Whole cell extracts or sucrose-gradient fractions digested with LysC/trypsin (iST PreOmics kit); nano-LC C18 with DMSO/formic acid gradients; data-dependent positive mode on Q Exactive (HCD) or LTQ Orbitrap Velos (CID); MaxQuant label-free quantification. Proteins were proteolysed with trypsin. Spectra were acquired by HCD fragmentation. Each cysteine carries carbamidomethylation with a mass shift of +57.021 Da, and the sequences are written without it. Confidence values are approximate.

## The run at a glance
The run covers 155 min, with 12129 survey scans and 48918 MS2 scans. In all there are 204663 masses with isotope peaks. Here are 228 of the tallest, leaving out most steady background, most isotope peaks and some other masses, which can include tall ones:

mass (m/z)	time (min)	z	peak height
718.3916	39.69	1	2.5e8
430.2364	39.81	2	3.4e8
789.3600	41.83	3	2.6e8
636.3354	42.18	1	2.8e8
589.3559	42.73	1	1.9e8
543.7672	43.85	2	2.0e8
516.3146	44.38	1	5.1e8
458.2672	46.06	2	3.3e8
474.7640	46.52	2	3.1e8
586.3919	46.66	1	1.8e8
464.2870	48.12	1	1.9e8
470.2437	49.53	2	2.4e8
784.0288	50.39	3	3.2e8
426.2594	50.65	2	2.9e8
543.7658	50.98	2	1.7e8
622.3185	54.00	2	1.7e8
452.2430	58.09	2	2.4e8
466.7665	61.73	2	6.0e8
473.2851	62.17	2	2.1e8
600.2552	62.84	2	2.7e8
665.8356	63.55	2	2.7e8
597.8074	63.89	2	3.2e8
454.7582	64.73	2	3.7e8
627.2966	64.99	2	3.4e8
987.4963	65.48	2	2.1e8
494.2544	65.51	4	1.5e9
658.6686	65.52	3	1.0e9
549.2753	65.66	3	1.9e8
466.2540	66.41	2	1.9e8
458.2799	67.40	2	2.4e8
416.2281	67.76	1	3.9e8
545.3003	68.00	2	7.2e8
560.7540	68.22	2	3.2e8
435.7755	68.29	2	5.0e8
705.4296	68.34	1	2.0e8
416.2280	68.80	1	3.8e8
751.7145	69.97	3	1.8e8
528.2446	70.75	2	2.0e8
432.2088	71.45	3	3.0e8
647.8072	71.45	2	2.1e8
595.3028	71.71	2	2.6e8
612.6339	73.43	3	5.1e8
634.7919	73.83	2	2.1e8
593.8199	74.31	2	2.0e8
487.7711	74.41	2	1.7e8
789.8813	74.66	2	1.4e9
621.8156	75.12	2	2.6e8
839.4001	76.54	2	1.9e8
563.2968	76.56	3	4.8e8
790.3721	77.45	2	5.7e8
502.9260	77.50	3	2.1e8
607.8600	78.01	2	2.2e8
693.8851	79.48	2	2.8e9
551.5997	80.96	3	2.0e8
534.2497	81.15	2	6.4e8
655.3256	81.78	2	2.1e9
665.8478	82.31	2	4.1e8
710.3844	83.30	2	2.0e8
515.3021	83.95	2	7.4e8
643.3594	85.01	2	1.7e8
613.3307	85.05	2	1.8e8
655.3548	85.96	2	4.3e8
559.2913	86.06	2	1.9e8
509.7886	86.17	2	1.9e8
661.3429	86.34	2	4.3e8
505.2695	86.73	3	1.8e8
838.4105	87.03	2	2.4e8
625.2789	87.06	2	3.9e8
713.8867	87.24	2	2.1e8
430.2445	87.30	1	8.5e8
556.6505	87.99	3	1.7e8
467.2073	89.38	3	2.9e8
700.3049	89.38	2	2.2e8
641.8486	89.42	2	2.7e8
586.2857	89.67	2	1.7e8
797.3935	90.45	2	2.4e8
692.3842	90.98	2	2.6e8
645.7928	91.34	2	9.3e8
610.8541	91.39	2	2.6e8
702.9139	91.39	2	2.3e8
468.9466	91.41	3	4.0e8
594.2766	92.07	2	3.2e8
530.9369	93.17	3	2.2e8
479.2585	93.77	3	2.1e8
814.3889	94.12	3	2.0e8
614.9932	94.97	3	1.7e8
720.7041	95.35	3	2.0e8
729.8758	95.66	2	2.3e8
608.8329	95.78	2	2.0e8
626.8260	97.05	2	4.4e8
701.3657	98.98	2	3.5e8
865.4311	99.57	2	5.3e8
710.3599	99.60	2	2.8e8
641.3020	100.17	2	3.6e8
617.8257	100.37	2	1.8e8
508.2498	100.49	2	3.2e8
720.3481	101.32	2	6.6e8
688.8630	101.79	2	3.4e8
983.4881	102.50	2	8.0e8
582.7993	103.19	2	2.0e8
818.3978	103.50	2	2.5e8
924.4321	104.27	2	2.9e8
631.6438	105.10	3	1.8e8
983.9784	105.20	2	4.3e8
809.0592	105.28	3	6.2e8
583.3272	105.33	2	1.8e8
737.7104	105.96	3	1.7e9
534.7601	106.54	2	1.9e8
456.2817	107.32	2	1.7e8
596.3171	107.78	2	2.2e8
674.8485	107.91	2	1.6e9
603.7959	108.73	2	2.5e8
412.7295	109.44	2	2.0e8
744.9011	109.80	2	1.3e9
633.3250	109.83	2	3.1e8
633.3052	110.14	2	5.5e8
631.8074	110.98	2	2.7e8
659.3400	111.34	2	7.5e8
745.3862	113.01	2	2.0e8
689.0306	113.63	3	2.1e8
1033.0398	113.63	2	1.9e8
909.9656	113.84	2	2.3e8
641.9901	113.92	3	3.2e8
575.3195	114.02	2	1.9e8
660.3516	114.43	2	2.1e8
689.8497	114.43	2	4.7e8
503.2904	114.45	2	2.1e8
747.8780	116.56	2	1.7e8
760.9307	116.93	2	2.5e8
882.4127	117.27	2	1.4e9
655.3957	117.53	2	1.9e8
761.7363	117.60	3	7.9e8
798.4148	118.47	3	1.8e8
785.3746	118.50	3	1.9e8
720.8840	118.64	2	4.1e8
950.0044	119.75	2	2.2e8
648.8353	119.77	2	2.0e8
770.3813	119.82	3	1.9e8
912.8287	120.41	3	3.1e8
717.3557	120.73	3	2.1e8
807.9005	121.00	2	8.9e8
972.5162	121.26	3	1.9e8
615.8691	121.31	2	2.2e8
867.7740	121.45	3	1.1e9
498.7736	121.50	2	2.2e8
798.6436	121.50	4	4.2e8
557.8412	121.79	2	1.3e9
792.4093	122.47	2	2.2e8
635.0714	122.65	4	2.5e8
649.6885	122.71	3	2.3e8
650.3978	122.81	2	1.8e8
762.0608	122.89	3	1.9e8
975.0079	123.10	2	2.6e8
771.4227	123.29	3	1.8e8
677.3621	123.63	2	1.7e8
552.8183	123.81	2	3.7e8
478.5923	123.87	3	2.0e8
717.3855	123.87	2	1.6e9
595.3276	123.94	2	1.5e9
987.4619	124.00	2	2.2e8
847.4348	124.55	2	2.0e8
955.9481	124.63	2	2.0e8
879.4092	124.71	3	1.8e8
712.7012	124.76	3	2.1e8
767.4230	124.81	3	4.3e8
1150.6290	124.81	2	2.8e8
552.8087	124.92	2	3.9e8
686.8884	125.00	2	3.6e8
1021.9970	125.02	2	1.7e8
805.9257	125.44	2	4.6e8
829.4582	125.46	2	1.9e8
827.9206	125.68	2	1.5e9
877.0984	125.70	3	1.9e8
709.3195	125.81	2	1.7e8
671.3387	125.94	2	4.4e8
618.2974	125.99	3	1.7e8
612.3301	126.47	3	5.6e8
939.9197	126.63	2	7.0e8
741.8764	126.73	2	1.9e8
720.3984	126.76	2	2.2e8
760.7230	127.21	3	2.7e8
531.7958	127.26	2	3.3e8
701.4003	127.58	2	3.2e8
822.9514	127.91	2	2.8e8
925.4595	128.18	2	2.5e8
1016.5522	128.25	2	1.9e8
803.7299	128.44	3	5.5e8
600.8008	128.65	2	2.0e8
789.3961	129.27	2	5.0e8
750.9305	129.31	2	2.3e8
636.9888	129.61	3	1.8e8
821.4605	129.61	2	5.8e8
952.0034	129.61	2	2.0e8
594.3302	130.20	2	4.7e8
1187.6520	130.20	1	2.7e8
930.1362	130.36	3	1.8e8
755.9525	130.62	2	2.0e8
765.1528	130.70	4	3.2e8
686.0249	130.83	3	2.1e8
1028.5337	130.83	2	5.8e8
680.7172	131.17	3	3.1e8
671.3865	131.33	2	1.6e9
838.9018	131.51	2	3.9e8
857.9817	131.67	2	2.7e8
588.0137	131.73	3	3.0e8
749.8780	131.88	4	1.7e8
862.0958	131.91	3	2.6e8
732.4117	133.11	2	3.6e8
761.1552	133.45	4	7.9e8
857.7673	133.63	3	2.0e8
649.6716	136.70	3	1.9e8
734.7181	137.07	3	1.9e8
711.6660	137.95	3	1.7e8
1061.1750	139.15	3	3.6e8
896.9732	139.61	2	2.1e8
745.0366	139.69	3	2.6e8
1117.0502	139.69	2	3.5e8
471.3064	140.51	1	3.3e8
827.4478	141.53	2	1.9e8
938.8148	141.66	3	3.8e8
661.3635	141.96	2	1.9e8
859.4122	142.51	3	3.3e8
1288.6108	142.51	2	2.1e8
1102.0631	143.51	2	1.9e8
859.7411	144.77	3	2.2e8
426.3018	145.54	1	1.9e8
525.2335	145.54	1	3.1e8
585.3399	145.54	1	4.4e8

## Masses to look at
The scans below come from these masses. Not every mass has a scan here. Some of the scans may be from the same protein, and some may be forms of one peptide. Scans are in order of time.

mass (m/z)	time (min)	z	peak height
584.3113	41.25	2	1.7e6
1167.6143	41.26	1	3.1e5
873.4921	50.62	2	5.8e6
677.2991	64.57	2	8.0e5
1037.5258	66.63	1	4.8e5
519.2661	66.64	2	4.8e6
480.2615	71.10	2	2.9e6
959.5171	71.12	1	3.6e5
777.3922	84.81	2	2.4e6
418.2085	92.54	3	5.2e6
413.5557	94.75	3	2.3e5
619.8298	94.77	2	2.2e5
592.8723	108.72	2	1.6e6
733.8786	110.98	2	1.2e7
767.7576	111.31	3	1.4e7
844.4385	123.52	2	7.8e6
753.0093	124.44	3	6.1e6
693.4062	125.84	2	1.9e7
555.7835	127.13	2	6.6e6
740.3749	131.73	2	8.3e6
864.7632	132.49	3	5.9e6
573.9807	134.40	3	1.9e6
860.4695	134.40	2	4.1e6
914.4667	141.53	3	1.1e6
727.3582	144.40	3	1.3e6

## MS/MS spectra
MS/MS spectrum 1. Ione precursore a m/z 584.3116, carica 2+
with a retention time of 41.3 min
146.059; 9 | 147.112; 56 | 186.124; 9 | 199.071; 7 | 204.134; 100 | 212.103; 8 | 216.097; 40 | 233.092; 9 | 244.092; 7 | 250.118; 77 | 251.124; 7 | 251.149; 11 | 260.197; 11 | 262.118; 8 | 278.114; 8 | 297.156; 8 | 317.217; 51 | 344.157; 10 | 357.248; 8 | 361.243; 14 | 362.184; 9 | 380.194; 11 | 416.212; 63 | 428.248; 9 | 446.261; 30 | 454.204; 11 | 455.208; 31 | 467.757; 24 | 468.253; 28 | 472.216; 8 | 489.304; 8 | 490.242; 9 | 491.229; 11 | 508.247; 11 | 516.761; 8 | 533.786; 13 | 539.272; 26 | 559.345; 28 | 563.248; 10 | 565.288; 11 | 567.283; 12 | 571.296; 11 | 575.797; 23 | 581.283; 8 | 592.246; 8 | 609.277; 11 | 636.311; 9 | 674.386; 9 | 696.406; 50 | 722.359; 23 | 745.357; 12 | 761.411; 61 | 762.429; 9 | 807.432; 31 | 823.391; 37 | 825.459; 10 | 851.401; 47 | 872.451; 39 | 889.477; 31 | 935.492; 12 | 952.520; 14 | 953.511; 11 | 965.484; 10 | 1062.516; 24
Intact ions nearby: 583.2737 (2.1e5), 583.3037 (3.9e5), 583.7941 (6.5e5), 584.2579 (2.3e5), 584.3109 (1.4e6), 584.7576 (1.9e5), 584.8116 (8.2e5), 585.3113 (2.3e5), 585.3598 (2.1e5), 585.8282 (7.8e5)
What each peak is: 204.134 is y2; 147.112 is y1; 317.217 is y3; 696.406 is y6; 851.401 is b7; 216.097 is b2; 807.432 is y7-NH3; 446.261 is y4; 468.253 is y8-NH3++; 559.345 is y5; 467.757 is y8-H2O++; 575.797 is prec-NH3++; 722.359 is b6; 952.520 is y8; 533.786 is y9++; 935.492 is y8-NH3; 251.149 is internal HL; 609.277 is b5; 454.204 is b4-H2O; 380.194 is internal HLE; 344.157 is b3; 428.248 is y4-H2O; 362.184 is internal HLE-H2O; 186.124 is y2-H2O; 472.216 is b4; 592.246 is b5-NH3; 581.283 is a5; 199.071 is b2-NH3
Peptide: TNQQHLELGK
Probability correct: 0.99

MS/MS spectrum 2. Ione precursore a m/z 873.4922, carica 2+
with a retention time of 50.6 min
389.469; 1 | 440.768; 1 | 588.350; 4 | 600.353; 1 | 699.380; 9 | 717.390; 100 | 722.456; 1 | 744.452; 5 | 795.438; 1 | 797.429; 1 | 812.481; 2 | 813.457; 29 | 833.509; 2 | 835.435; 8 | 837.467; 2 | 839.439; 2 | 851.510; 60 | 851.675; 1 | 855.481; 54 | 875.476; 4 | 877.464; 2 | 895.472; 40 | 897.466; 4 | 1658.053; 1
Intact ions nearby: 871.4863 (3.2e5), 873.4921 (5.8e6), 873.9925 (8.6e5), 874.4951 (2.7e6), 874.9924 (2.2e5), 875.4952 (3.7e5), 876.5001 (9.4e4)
What each peak is: no ion series assigned
Peptide: not identified

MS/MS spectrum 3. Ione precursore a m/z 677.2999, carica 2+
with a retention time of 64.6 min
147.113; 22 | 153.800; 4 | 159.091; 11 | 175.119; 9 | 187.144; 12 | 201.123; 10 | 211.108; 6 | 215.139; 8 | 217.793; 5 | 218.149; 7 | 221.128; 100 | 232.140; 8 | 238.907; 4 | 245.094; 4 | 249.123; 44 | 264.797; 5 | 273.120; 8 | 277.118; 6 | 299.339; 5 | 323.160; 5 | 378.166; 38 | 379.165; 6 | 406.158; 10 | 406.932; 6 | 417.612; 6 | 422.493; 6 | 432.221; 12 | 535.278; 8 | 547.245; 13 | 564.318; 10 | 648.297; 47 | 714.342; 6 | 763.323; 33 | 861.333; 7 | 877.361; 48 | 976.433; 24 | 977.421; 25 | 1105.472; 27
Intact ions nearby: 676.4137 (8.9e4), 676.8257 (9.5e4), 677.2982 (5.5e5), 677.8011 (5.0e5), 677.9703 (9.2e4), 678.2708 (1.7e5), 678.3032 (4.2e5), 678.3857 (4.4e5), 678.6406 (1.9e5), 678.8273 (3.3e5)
What each peak is: no ion series assigned
Peptide: unassigned

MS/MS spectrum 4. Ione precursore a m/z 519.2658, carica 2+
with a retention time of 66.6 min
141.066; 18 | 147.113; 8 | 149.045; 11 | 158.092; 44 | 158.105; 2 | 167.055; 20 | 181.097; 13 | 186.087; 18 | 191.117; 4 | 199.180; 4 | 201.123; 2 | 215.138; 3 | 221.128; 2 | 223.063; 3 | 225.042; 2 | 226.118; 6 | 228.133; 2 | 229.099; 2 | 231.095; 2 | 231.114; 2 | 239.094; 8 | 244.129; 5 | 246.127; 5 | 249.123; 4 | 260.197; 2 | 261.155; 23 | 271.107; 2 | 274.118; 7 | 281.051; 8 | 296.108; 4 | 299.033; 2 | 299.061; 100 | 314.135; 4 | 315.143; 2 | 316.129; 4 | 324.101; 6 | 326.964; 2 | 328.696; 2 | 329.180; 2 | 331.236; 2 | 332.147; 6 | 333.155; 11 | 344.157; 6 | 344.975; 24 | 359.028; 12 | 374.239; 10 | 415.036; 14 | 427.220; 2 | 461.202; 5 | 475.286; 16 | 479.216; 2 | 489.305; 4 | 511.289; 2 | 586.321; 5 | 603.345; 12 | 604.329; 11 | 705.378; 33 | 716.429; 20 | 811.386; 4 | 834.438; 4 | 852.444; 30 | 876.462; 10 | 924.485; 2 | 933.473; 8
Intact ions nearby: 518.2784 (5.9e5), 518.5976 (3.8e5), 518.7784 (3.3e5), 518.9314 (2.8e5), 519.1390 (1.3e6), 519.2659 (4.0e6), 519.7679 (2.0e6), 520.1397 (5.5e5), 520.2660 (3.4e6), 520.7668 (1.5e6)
What each peak is: 158.092 is a2; 705.378 is y6; 852.444 is y7; 261.155 is y2; 186.087 is b2; 475.286 is y4; 333.155 is b3; 604.329 is y5; 374.239 is y3; 147.113 is y1; 332.147 is internal TET; 586.321 is y5-H2O; 244.129 is y2-NH3; 314.135 is internal TET-H2O; 316.129 is b3-NH3; 834.438 is y7-H2O; 479.216 is internal FTET; 329.180 is internal TLN; 315.143 is b3-H2O
Peptide: NAFTETLNK
Probability correct: 0.99
Probably co-isolated: YCINSAALK/2 at m/z 520.27, with 260.197 is y2; 324.101 is b2; 331.236 is y3; 489.305 is y5; 603.345 is y6; 716.429 is y7; 876.462 is y8

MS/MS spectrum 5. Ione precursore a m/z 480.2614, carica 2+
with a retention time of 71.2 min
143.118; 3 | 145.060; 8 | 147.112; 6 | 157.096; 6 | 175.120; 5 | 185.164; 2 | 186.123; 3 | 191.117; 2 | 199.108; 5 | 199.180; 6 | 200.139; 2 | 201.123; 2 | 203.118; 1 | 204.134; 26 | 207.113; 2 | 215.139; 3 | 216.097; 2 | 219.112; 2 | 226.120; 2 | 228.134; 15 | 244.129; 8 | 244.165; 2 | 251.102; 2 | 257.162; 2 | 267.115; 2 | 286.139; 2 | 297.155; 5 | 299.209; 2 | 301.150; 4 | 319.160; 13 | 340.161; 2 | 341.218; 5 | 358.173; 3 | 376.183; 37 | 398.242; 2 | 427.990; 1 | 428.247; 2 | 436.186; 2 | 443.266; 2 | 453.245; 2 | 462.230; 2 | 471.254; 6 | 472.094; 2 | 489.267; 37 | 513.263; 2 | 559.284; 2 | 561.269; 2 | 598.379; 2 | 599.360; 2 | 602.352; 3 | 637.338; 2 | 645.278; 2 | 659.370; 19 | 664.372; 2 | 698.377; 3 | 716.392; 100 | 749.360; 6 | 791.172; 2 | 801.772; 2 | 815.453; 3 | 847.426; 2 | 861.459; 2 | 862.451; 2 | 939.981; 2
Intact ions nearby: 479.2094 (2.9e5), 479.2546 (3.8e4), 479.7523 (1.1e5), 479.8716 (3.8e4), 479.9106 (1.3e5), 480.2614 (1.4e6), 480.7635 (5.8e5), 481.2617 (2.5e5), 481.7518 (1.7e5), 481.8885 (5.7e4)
What each peak is: 716.392 is y8; 376.183 is y4; 489.267 is y5; 204.134 is y2; 659.370 is y7; 228.134 is internal GGI; 319.160 is y3; 244.129 is b3; 145.060 is b2; 157.096 is internal GV; 147.112 is y1; 471.254 is b6; 341.218 is internal GGIL; 301.150 is b4; 698.377 is y8-H2O; 815.453 is y9; 602.352 is y6; 186.123 is y2-H2O; 358.173 is b5; 286.139 is internal LGD; 453.245 is b6-H2O; 340.161 is b5-H2O; 226.120 is b3-H2O
Peptide: SGVGGILGDGK
Probability correct: 0.99

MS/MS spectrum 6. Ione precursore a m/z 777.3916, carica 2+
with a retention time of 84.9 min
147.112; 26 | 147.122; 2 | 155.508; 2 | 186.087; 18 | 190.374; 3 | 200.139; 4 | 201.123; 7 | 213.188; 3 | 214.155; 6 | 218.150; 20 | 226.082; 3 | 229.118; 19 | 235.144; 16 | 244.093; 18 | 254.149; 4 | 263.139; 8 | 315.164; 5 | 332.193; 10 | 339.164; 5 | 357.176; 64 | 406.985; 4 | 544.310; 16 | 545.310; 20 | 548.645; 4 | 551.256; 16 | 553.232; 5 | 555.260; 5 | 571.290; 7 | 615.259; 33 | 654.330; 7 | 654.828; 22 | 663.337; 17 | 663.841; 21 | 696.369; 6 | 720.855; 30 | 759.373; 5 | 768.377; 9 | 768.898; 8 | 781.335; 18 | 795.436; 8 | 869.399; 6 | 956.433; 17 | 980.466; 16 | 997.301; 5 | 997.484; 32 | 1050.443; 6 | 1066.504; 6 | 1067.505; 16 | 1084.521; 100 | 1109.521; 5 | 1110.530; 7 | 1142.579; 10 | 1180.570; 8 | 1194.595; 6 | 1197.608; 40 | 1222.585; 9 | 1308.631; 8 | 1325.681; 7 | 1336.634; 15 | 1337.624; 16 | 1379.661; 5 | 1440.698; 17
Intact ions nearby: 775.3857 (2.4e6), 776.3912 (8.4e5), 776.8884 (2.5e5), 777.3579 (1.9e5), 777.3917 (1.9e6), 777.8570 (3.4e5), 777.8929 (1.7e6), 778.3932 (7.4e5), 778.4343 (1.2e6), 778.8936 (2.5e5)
What each peak is: no ion series assigned
Peptide: no peptide assigned

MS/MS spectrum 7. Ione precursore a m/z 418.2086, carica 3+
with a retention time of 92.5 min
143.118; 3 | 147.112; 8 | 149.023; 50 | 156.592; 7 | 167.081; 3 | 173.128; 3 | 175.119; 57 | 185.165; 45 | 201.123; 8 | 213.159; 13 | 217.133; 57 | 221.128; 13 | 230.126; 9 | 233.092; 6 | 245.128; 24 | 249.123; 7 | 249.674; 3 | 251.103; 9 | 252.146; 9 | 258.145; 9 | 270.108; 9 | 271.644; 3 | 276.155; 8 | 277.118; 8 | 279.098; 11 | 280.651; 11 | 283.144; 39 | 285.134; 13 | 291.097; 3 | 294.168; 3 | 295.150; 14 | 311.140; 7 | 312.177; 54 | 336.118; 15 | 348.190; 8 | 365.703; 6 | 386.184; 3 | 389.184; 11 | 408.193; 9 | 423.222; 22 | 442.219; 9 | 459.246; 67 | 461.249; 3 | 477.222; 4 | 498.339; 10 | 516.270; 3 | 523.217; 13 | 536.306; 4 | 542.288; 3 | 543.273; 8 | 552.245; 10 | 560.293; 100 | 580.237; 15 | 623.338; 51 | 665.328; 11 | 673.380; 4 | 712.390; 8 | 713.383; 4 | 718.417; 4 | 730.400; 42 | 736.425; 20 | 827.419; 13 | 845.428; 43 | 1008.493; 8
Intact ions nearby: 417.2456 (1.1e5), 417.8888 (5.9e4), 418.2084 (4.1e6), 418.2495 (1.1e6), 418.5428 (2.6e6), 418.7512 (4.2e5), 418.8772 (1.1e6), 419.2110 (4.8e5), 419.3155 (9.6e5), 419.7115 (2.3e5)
What each peak is: no ion series assigned
Peptide: unidentified

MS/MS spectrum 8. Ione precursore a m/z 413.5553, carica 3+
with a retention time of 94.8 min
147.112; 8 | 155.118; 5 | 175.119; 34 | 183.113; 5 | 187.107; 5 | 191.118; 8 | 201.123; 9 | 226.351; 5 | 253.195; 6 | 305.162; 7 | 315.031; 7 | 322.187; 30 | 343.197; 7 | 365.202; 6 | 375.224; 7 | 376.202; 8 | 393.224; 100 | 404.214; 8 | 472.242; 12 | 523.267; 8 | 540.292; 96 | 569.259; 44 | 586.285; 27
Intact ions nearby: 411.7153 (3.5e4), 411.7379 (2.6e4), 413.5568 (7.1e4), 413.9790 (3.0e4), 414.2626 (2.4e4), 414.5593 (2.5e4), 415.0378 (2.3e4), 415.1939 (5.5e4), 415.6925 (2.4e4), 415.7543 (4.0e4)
What each peak is: 393.224 is y3; 540.292 is y4; 569.259 is b5-NH3; 175.119 is y1; 322.187 is y2; 586.285 is b5; 472.242 is b4; 523.267 is y4-NH3; 305.162 is y2-NH3; 343.197 is b3
Peptide: KDVENIFAFR
Probability correct: 0.99

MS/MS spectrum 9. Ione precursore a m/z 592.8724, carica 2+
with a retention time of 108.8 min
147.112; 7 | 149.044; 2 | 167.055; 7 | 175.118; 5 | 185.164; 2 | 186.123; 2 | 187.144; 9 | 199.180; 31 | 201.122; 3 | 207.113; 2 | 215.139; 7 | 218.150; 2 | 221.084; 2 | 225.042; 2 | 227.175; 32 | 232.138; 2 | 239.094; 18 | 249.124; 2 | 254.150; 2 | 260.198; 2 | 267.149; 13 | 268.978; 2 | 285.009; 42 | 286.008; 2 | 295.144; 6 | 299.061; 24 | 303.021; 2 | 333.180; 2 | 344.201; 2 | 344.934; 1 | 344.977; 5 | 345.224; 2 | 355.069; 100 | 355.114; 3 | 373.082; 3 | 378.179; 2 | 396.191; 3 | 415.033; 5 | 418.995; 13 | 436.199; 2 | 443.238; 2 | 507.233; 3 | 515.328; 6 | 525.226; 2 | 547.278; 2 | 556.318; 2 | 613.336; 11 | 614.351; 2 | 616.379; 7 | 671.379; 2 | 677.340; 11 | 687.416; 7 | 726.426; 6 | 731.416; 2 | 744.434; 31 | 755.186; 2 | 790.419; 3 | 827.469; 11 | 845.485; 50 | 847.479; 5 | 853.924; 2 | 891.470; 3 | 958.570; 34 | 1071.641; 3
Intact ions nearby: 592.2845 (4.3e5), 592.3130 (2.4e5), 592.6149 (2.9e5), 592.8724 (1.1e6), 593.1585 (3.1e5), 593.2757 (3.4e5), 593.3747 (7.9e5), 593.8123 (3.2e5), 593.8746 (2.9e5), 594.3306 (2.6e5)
What each peak is: 845.485 is y9; 958.570 is y10; 227.175 is b2; 199.180 is a2; 744.434 is y8; 827.469 is y9-H2O; 687.416 is y7; 616.379 is y6; 515.328 is y5; 726.426 is y8-H2O; 175.118 is y1; 1071.641 is y11; 345.224 is y3; 232.138 is y2
Peptide: ILITGATGLIGR
Probability correct: 0.99

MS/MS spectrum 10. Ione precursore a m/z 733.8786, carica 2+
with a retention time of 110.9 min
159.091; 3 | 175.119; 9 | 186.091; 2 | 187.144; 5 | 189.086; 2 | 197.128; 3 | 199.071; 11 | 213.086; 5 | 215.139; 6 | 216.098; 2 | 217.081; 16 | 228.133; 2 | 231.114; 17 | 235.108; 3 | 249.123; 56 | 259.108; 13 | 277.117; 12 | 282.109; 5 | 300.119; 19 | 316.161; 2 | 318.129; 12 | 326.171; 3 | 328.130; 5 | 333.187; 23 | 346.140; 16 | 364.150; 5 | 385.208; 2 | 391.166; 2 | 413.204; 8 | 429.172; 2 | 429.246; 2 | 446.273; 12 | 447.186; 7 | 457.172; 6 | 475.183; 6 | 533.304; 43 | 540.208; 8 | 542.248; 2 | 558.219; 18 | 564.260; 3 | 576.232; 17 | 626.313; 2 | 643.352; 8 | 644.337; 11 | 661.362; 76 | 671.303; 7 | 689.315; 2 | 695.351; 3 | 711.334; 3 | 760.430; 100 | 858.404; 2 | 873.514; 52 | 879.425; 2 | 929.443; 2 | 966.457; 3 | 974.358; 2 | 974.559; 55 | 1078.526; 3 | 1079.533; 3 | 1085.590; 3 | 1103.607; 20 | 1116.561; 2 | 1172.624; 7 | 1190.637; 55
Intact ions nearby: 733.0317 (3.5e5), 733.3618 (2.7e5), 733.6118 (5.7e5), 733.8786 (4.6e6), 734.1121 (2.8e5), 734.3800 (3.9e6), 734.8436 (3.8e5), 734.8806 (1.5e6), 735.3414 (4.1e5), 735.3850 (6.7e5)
What each peak is: 760.430 is y7; 661.362 is y6; 249.123 is a2; 974.559 is y9; 1190.637 is y11; 873.514 is y8; 533.304 is y5; 333.187 is y3; 1103.607 is y10; 300.119 is internal SET-H2O; 576.232 is b5-H2O; 217.081 is internal SE; 346.140 is b3-H2O; 259.108 is b2-H2O; 277.117 is b2; 446.273 is y4; 318.129 is internal SET; 644.337 is y6-NH3; 199.071 is internal SE-H2O; 175.119 is y1; 643.352 is y6-H2O; 1172.624 is y11-H2O; 215.139 is internal TL; 475.183 is b4-H2O; 364.150 is b3; 187.144 is internal TL-CO; 1085.590 is y10-H2O; 197.128 is internal TL-H2O; 235.108 is internal FS; 429.246 is y4-NH3; 216.098 is internal QS; 1116.561 is b10-H2O; 689.315 is b6-H2O; 316.161 is y3-NH3; 189.086 is internal SE-CO; 228.133 is internal VQ
Peptide: EFSETLVQSLGTR
Probability correct: 0.99

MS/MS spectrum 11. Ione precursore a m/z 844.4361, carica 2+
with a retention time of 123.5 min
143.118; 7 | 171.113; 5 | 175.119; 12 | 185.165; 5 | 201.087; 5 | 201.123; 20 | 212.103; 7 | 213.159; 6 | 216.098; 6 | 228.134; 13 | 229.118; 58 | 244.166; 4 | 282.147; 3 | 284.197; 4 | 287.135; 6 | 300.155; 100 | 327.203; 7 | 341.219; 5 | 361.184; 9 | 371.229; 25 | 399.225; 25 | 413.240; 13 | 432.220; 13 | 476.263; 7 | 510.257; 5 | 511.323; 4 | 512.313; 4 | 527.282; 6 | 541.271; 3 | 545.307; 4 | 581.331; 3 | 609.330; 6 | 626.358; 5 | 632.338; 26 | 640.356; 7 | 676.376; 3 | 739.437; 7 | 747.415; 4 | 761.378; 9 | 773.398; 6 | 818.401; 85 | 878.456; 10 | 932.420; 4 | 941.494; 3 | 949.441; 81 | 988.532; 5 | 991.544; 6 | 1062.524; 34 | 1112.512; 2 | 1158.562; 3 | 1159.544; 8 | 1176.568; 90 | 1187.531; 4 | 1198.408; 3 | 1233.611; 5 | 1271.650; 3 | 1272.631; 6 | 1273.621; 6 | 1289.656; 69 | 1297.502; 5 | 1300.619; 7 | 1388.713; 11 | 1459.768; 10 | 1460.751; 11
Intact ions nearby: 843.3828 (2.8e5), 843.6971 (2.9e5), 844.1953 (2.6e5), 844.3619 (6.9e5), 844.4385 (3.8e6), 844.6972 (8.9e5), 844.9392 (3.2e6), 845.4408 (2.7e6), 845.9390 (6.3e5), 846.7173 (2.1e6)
What each peak is: 300.155 is b3; 1176.568 is y11; 818.401 is y8; 949.441 is y9; 1289.656 is y12; 229.118 is b2; 1062.524 is y10; 632.338 is y6; 371.229 is a4; 399.225 is b4; 201.123 is a2; 228.134 is internal IN; 432.220 is y4; 413.240 is internal EAVI; 175.119 is y1; 1388.713 is y13; 1459.768 is y14; 361.184 is y3; 761.378 is y7; 1159.544 is y11-NH3; 143.118 is internal AV-CO; 739.437 is b7; 327.203 is internal VIN; 213.159 is internal VI; 1272.631 is y12-NH3; 609.330 is b6-NH3; 287.135 is y2-NH3; 171.113 is internal AV; 185.165 is internal VI-CO; 626.358 is b6; 341.219 is internal INL; 201.087 is internal EA; 545.307 is y5; 512.313 is b5; 284.197 is internal AVI; 932.420 is y9-NH3; 282.147 is b3-H2O; 1158.562 is y11-H2O; 1271.650 is y12-H2O
Peptide: VEAVINLMGESIAGER
Probability correct: 0.99

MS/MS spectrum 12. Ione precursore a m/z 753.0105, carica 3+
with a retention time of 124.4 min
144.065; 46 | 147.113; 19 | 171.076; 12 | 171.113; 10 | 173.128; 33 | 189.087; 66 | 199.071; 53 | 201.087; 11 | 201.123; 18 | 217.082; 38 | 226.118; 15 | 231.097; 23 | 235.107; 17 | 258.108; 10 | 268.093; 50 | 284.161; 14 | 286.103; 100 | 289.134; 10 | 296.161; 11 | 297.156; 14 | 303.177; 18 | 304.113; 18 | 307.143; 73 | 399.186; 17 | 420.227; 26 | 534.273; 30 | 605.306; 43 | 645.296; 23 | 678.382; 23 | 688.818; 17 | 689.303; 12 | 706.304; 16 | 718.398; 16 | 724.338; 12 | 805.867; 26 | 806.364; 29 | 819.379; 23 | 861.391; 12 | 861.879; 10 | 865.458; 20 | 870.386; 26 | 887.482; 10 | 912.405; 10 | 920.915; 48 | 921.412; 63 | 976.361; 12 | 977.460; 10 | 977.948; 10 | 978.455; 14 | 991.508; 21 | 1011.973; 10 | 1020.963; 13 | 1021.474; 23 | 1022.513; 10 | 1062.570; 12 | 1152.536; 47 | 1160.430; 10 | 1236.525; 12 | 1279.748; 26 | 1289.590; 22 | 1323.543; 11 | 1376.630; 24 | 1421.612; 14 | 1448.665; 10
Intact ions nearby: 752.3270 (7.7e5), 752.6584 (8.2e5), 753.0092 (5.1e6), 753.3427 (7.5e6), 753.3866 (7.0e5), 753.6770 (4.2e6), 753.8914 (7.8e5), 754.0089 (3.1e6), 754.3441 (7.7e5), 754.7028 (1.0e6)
What each peak is: 286.103 is b3-H2O; 307.143 is y2; 189.087 is a2; 921.412 is y16++ 13C; 199.071 is b2-H2O; 920.915 is y16++; 1152.536 is y10; 605.306 is y5; 217.082 is b2; 173.128 is internal SL-CO; 534.273 is y4; 806.364 is y14++ 13C; 805.867 is y14++; 870.386 is y15++; 420.227 is y3; 1376.630 is y12; 231.097 is internal TE; 645.296 is y11++; 1289.590 is y11; 865.458 is y7; 147.113 is y1; 304.113 is b3; 201.123 is internal SL; 688.818 is y12++; 235.107 is internal YA; 399.186 is b4-H2O; 718.398 is y6; 1020.963 is y18++; 724.338 is y13++; 861.391 is y15-H2O++; 861.879 is y15-NH3++; 977.460 is y17++; 1011.973 is y18-H2O++; 289.134 is y2-H2O; 912.405 is y16-NH3++
Peptide: DTSLTEYASHGDDFLANLCK
Probability correct: 0.99

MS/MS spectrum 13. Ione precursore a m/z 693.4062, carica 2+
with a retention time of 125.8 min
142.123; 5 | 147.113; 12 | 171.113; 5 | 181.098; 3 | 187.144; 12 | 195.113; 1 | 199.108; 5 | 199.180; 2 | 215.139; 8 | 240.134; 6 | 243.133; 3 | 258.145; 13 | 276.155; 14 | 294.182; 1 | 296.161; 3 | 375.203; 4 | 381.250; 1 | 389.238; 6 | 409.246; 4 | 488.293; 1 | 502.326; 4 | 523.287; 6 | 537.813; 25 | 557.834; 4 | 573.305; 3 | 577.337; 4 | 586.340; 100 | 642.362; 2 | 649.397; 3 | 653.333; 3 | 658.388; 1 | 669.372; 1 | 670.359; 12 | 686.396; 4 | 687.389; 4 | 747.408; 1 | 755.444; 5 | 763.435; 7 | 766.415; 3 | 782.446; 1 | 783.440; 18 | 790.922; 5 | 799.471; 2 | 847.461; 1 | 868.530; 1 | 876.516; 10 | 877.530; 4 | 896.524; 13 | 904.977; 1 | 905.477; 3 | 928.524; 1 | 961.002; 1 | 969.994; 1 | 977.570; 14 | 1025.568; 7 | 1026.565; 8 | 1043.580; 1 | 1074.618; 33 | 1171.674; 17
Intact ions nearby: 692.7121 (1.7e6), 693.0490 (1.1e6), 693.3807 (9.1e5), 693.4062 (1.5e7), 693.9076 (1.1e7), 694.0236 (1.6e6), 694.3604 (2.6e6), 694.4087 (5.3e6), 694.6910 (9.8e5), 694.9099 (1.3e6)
What each peak is: 586.340 is y10++; 1074.618 is y9; 537.813 is y9++; 1171.674 is y10; 276.155 is y2; 977.570 is y8; 258.145 is y2-H2O; 187.144 is a2; 670.359 is internal PPTLNF; 147.113 is y1; 876.516 is y7; 215.139 is b2; 763.435 is y6; 389.238 is y3; 523.287 is internal PPTLN; 171.113 is internal TP-CO; 199.108 is internal TP; 409.246 is b4; 375.203 is internal LNF; 502.326 is y4; 577.337 is y10-H2O++; 573.305 is internal PTLNF; 296.161 is internal TPP; 649.397 is y5; 243.133 is internal IE; 181.098 is internal TP-H2O; 294.182 is b3-H2O; 195.113 is internal PP; 381.250 is a4
Peptide: ITPPTLNFLIEK
Probability correct: 0.99

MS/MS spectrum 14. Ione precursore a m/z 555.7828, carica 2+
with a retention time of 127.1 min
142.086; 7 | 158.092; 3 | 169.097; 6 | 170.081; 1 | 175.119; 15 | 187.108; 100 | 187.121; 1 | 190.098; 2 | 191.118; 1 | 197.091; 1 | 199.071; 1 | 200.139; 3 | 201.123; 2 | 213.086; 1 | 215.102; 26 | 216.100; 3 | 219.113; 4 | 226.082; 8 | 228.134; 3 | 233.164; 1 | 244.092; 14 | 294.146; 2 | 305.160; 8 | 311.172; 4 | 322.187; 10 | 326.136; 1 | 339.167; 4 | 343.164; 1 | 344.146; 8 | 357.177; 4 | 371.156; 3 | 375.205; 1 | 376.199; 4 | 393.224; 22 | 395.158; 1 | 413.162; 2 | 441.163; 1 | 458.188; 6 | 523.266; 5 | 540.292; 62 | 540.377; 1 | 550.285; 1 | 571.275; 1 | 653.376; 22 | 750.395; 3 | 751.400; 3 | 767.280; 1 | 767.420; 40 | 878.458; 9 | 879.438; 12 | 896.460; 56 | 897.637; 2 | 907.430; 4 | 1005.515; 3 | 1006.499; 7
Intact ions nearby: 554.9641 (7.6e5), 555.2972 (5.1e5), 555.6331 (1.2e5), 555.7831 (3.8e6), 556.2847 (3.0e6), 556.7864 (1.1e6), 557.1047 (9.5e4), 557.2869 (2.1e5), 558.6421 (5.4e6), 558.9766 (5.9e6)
Against scan 8, this peptide measures about 128.09 Da lighter. Recurring here: that scan's y1, y2, y3 and y4. Shifted by that mass: that scan's b3 to 215.102 (b2 here), b4 to 344.146 (b3 here), b5 to 458.188 (b4 here).
What each peak is: 187.108 is a2; 540.292 is y4; 896.460 is y7; 767.420 is y6; 215.102 is b2; 653.376 is y5; 393.224 is y3; 175.119 is y1; 244.092 is internal EN; 879.438 is y7-NH3; 322.187 is y2; 878.458 is y7-H2O; 305.160 is y2-NH3; 226.082 is internal EN-H2O; 344.146 is b3; 458.188 is b4; 523.266 is y4-NH3; 219.113 is internal FA; 339.167 is internal ENI-H2O; 357.177 is internal ENI; 376.199 is y3-NH3; 228.134 is internal NI; 200.139 is internal NI-CO; 750.395 is y6-NH3; 158.092 is y1-NH3; 571.275 is b5; 375.205 is internal NIF; 191.118 is internal FA-CO; 326.136 is b3-H2O; 441.163 is b4-NH3; 197.091 is b2-H2O
Peptide: DVENIFAFR
Probability correct: 0.99

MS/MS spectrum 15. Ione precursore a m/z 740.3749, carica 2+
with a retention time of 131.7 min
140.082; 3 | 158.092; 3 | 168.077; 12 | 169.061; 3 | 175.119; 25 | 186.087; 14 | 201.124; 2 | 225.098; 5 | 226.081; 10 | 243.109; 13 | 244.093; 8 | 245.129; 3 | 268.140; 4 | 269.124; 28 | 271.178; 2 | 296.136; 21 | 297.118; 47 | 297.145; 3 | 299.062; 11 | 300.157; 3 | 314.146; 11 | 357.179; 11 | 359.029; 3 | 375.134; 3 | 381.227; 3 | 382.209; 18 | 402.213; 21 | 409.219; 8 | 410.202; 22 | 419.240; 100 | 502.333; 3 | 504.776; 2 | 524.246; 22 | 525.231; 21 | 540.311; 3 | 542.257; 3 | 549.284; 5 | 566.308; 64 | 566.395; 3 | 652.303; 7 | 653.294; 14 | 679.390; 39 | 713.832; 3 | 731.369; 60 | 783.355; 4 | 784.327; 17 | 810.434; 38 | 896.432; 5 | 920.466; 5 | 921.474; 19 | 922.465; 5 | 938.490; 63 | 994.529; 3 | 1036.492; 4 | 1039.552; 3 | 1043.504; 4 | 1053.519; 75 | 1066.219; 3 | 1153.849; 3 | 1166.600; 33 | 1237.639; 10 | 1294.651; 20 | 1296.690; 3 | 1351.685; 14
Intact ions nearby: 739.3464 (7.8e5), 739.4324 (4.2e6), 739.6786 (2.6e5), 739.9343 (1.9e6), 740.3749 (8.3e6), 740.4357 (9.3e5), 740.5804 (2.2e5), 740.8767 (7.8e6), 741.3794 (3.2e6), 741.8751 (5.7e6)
What each peak is: 419.240 is y3; 1053.519 is y8; 566.308 is y4; 938.490 is y7; 731.369 is prec-H2O++; 297.118 is b4-NH3; 679.390 is y5; 810.434 is y6; 1166.600 is y9; 175.119 is y1; 410.202 is b5-NH3; 524.246 is b6-H2O; 296.136 is b4-H2O; 402.213 is y3-NH3; 525.231 is b6-NH3; 1294.651 is y11; 921.474 is y7-NH3; 784.327 is b8-NH3; 1351.685 is y12; 186.087 is b2; 653.294 is b7-NH3; 243.109 is b3; 168.077 is b2-H2O; 314.146 is b4; 357.179 is internal LDQ; 226.081 is b3-NH3; 1237.639 is y10; 409.219 is b5-H2O; 244.093 is internal DQ; 652.303 is b7-H2O; 549.284 is y4-NH3; 225.098 is b3-H2O; 896.432 is b9-H2O; 1036.492 is y8-NH3; 1043.504 is b10-H2O; 158.092 is a2; 169.061 is b2-NH3; 375.134 is internal DQM; 300.157 is internal ALD; 245.129 is internal FP; 542.257 is b6
Peptide: QGGALDQMLFPFR
Probability correct: 0.99

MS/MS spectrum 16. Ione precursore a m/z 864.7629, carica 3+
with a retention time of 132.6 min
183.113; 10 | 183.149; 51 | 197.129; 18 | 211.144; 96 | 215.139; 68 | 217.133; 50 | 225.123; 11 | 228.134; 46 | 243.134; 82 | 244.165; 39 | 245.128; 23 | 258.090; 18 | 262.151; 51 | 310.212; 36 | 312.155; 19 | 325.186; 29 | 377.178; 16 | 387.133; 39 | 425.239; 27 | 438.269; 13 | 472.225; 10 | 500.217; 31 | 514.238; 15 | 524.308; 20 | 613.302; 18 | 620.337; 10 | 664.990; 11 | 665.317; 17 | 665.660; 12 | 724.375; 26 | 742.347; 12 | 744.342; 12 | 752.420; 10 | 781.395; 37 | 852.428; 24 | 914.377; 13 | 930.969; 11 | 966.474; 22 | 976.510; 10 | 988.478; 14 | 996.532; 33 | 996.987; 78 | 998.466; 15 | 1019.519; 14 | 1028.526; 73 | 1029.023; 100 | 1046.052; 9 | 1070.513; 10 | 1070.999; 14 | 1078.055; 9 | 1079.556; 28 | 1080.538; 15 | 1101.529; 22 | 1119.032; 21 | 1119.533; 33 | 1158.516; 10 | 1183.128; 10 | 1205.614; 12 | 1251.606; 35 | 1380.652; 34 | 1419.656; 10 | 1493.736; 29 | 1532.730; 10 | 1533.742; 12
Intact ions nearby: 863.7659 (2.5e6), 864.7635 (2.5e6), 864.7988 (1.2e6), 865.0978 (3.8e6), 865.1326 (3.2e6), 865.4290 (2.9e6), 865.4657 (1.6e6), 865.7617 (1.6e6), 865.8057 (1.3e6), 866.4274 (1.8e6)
What each peak is: 243.134 is b2; 996.987 is y18++; 215.139 is a2; 262.151 is y2; 387.133 is internal PCE; 781.395 is y7; 1251.606 is y12; 1380.652 is y13; 1119.533 is y20++ 13C; 500.217 is internal PCEI; 1493.736 is y14; 1079.556 is y10; 724.375 is y6; 852.428 is y8; 245.128 is y2-NH3; 966.474 is y9; 1119.032 is y20++; 613.302 is internal PCEII; 377.178 is y3; 514.238 is y4; 742.347 is internal PCEIIE; 744.342 is internal PFPCEI; 225.123 is b2-H2O; 1070.513 is y19++
Peptide: ELLPFPCEIIEGDLNAGPLHDSR
Probability correct: 0.99
Probably co-isolated: INPLVPVDLVIDHSVM[Oxidation]VDAFGTPK/3 at m/z 864.80, with 228.134 is b2; 244.165 is y2; 325.186 is b3; 438.269 is b4; 620.337 is y6; 1080.538 is y10; 1419.656 is y13; 1532.730 is y14

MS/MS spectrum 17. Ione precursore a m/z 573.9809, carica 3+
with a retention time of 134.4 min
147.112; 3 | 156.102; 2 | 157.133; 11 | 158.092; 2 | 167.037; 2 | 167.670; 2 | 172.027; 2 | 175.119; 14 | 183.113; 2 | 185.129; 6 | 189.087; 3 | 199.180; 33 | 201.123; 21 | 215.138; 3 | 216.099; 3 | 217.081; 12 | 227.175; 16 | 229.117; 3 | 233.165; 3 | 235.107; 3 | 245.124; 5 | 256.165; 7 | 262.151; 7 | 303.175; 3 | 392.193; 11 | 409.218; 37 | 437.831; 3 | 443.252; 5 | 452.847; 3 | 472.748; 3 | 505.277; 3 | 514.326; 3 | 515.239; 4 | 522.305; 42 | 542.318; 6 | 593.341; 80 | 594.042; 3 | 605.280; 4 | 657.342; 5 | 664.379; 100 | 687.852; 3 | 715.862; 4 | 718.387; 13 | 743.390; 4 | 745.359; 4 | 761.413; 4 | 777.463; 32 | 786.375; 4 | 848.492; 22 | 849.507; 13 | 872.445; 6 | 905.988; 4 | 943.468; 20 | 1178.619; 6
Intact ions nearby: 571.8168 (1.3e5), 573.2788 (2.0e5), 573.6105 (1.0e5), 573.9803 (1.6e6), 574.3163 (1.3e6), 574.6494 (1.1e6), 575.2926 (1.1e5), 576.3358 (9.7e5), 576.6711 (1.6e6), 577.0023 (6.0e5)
What each peak is: 664.379 is y6; 593.341 is y5; 522.305 is y4; 409.218 is y3; 199.180 is a2; 777.463 is y7; 848.492 is y8; 201.123 is internal LS; 943.468 is b9; 227.175 is b2; 175.119 is y1; 217.081 is internal SE; 392.193 is y3-NH3; 157.133 is internal AL-CO; 256.165 is internal ALA; 262.151 is y2; 872.445 is b8; 1178.619 is y11; 185.129 is internal AL; 542.318 is b5; 657.342 is b6; 245.124 is y2-NH3; 443.252 is b4; 505.277 is y4-NH3; 189.087 is internal SE-CO; 514.326 is a5; 216.099 is internal SQ; 235.107 is internal FS; 229.117 is internal EV; 183.113 is internal LS-H2O; 158.092 is y1-NH3
Peptide: LLSEVDSQALAALFSR
Probability correct: 0.99

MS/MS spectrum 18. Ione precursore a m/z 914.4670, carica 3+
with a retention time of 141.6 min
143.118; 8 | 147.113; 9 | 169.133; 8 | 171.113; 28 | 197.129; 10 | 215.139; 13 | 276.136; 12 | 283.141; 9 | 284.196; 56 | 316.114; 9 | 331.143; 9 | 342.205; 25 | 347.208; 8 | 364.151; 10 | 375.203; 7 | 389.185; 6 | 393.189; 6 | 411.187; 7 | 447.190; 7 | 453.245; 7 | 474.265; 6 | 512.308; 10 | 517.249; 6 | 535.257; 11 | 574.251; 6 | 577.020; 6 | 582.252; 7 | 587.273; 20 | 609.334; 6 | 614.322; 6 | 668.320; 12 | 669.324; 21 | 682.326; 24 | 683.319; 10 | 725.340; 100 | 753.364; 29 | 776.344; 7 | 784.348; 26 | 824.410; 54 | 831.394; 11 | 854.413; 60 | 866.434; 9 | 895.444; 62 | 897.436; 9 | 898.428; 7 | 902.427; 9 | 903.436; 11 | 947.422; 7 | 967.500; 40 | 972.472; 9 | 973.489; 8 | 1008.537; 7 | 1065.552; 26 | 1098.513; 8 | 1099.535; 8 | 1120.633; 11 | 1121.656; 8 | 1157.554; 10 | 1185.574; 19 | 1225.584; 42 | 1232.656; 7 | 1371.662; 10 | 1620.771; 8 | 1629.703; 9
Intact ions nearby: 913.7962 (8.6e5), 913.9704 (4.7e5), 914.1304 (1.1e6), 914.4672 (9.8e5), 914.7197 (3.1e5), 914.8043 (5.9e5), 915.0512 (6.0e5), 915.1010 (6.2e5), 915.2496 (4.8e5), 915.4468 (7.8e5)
What each peak is: 854.413 is y7; 284.196 is b3; 967.500 is y8; 753.364 is y6; 171.113 is b2; 342.205 is internal LLD; 682.326 is y5; 1185.574 is y10; 1120.633 is b12; 535.257 is y4; 512.308 is b5; 364.151 is internal TFD; 147.113 is y1; 1098.513 is y9; 143.118 is a2; 453.245 is internal PVGAQ; 389.185 is y3-NH3; 517.249 is y4-H2O
Peptide: AVLLDPVGAQGVTFDASMITAFEQMK as its M+2 isotope
Probability correct: 0.90

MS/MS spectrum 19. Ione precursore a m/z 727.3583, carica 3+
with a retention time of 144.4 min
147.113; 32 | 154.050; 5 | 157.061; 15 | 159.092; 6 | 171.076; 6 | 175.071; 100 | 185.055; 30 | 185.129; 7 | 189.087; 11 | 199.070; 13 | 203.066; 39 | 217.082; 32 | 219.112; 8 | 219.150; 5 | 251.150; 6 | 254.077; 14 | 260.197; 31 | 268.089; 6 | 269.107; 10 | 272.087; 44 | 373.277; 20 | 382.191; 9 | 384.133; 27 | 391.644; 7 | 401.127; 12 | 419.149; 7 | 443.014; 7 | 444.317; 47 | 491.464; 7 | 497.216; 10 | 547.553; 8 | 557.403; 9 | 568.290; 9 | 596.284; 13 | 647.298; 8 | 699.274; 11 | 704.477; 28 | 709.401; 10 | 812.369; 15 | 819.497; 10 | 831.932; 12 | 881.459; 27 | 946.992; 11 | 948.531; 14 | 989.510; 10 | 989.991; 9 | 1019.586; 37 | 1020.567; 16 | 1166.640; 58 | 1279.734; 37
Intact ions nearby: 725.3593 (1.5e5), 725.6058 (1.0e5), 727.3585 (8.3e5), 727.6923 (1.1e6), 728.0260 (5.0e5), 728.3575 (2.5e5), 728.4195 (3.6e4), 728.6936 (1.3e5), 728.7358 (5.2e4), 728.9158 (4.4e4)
What each peak is: 175.071 is a2; 1166.640 is y10; 444.317 is y4; 272.087 is b3-H2O; 203.066 is b2; 1279.734 is y11; 1019.586 is y9; 217.082 is internal SE; 147.113 is y1; 260.197 is y2; 185.055 is b2-H2O; 704.477 is y6; 881.459 is y15++; 384.133 is internal DMH; 373.277 is y3; 948.531 is y8; 199.070 is internal SE-H2O; 831.932 is y14++; 401.127 is b4-H2O; 189.087 is internal SE-CO; 269.107 is internal MH; 819.497 is y7; 497.216 is internal DMHL; 989.510 is y17++; 557.403 is y5; 382.191 is internal MHL; 219.112 is internal FA; 185.129 is internal IA; 419.149 is b4; 251.150 is internal HL
Peptide: DSSEVDMHLFAEDFIALLK
Probability correct: 0.99

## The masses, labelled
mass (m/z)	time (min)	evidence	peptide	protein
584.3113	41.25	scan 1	TNQQHLELGK	ygiD
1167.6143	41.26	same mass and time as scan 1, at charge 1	TNQQHLELGK	ygiD
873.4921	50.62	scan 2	not assigned	-
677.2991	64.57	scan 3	not assigned	-
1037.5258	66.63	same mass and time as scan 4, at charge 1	NAFTETLNK	ygiD
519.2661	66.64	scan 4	NAFTETLNK	ygiD
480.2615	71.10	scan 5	SGVGGILGDGK	sulA
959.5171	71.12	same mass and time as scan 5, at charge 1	SGVGGILGDGK	sulA
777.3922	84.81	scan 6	not assigned	-
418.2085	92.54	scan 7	not assigned	-
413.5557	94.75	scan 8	KDVENIFAFR	sulA
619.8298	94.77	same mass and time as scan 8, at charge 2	KDVENIFAFR	sulA
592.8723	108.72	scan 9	ILITGATGLIGR	sulA
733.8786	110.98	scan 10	EFSETLVQSLGTR	sulA
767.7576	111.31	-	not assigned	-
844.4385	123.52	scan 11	VEAVINLMGESIAGER	sulA
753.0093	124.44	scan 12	DTSLTEYASHGDDFLANLCK	sulA
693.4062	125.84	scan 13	ITPPTLNFLIEK	sulA
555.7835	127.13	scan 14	DVENIFAFR	sulA
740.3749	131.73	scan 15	QGGALDQMLFPFR	sulA
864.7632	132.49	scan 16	ELLPFPCEIIEGDLNAGPLHDSR	sulA
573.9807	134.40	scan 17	LLSEVDSQALAALFSR	Putative carboxylesterase (Q6MR18)
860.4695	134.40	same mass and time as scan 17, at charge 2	LLSEVDSQALAALFSR	Putative carboxylesterase (Q6MR18)
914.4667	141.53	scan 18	AVLLDPVGAQGVTFDASMITAFEQMK as its M+2 isotope	Putative carboxylesterase (Q6MR18)
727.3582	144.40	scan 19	DSSEVDMHLFAEDFIALLK	Putative carboxylesterase (Q6MR18)

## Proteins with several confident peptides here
- Scans 1 and 4: 2 peptides of YgiD protein (ygiD, Q6MP60). These scans cover residues 21-29 and 134-143 of its 256 residues.
- Scans 5, 8, 9, 10, 11, 12, 13, 14, 15 and 16: 10 peptides of Cell division inhibitor SULA (sulA, Q6ML18). These scans cover residues 3-14, 39-61, 65-80, 125-144, 169-192, 232-244, 332-343 and 432-441 of its 456 residues.
- Scans 17, 18 and 19: 3 peptides of Putative carboxylesterase (Bd0283, Q6MR18). These scans cover residues 64-82, 115-140 and 213-228 of its 258 residues.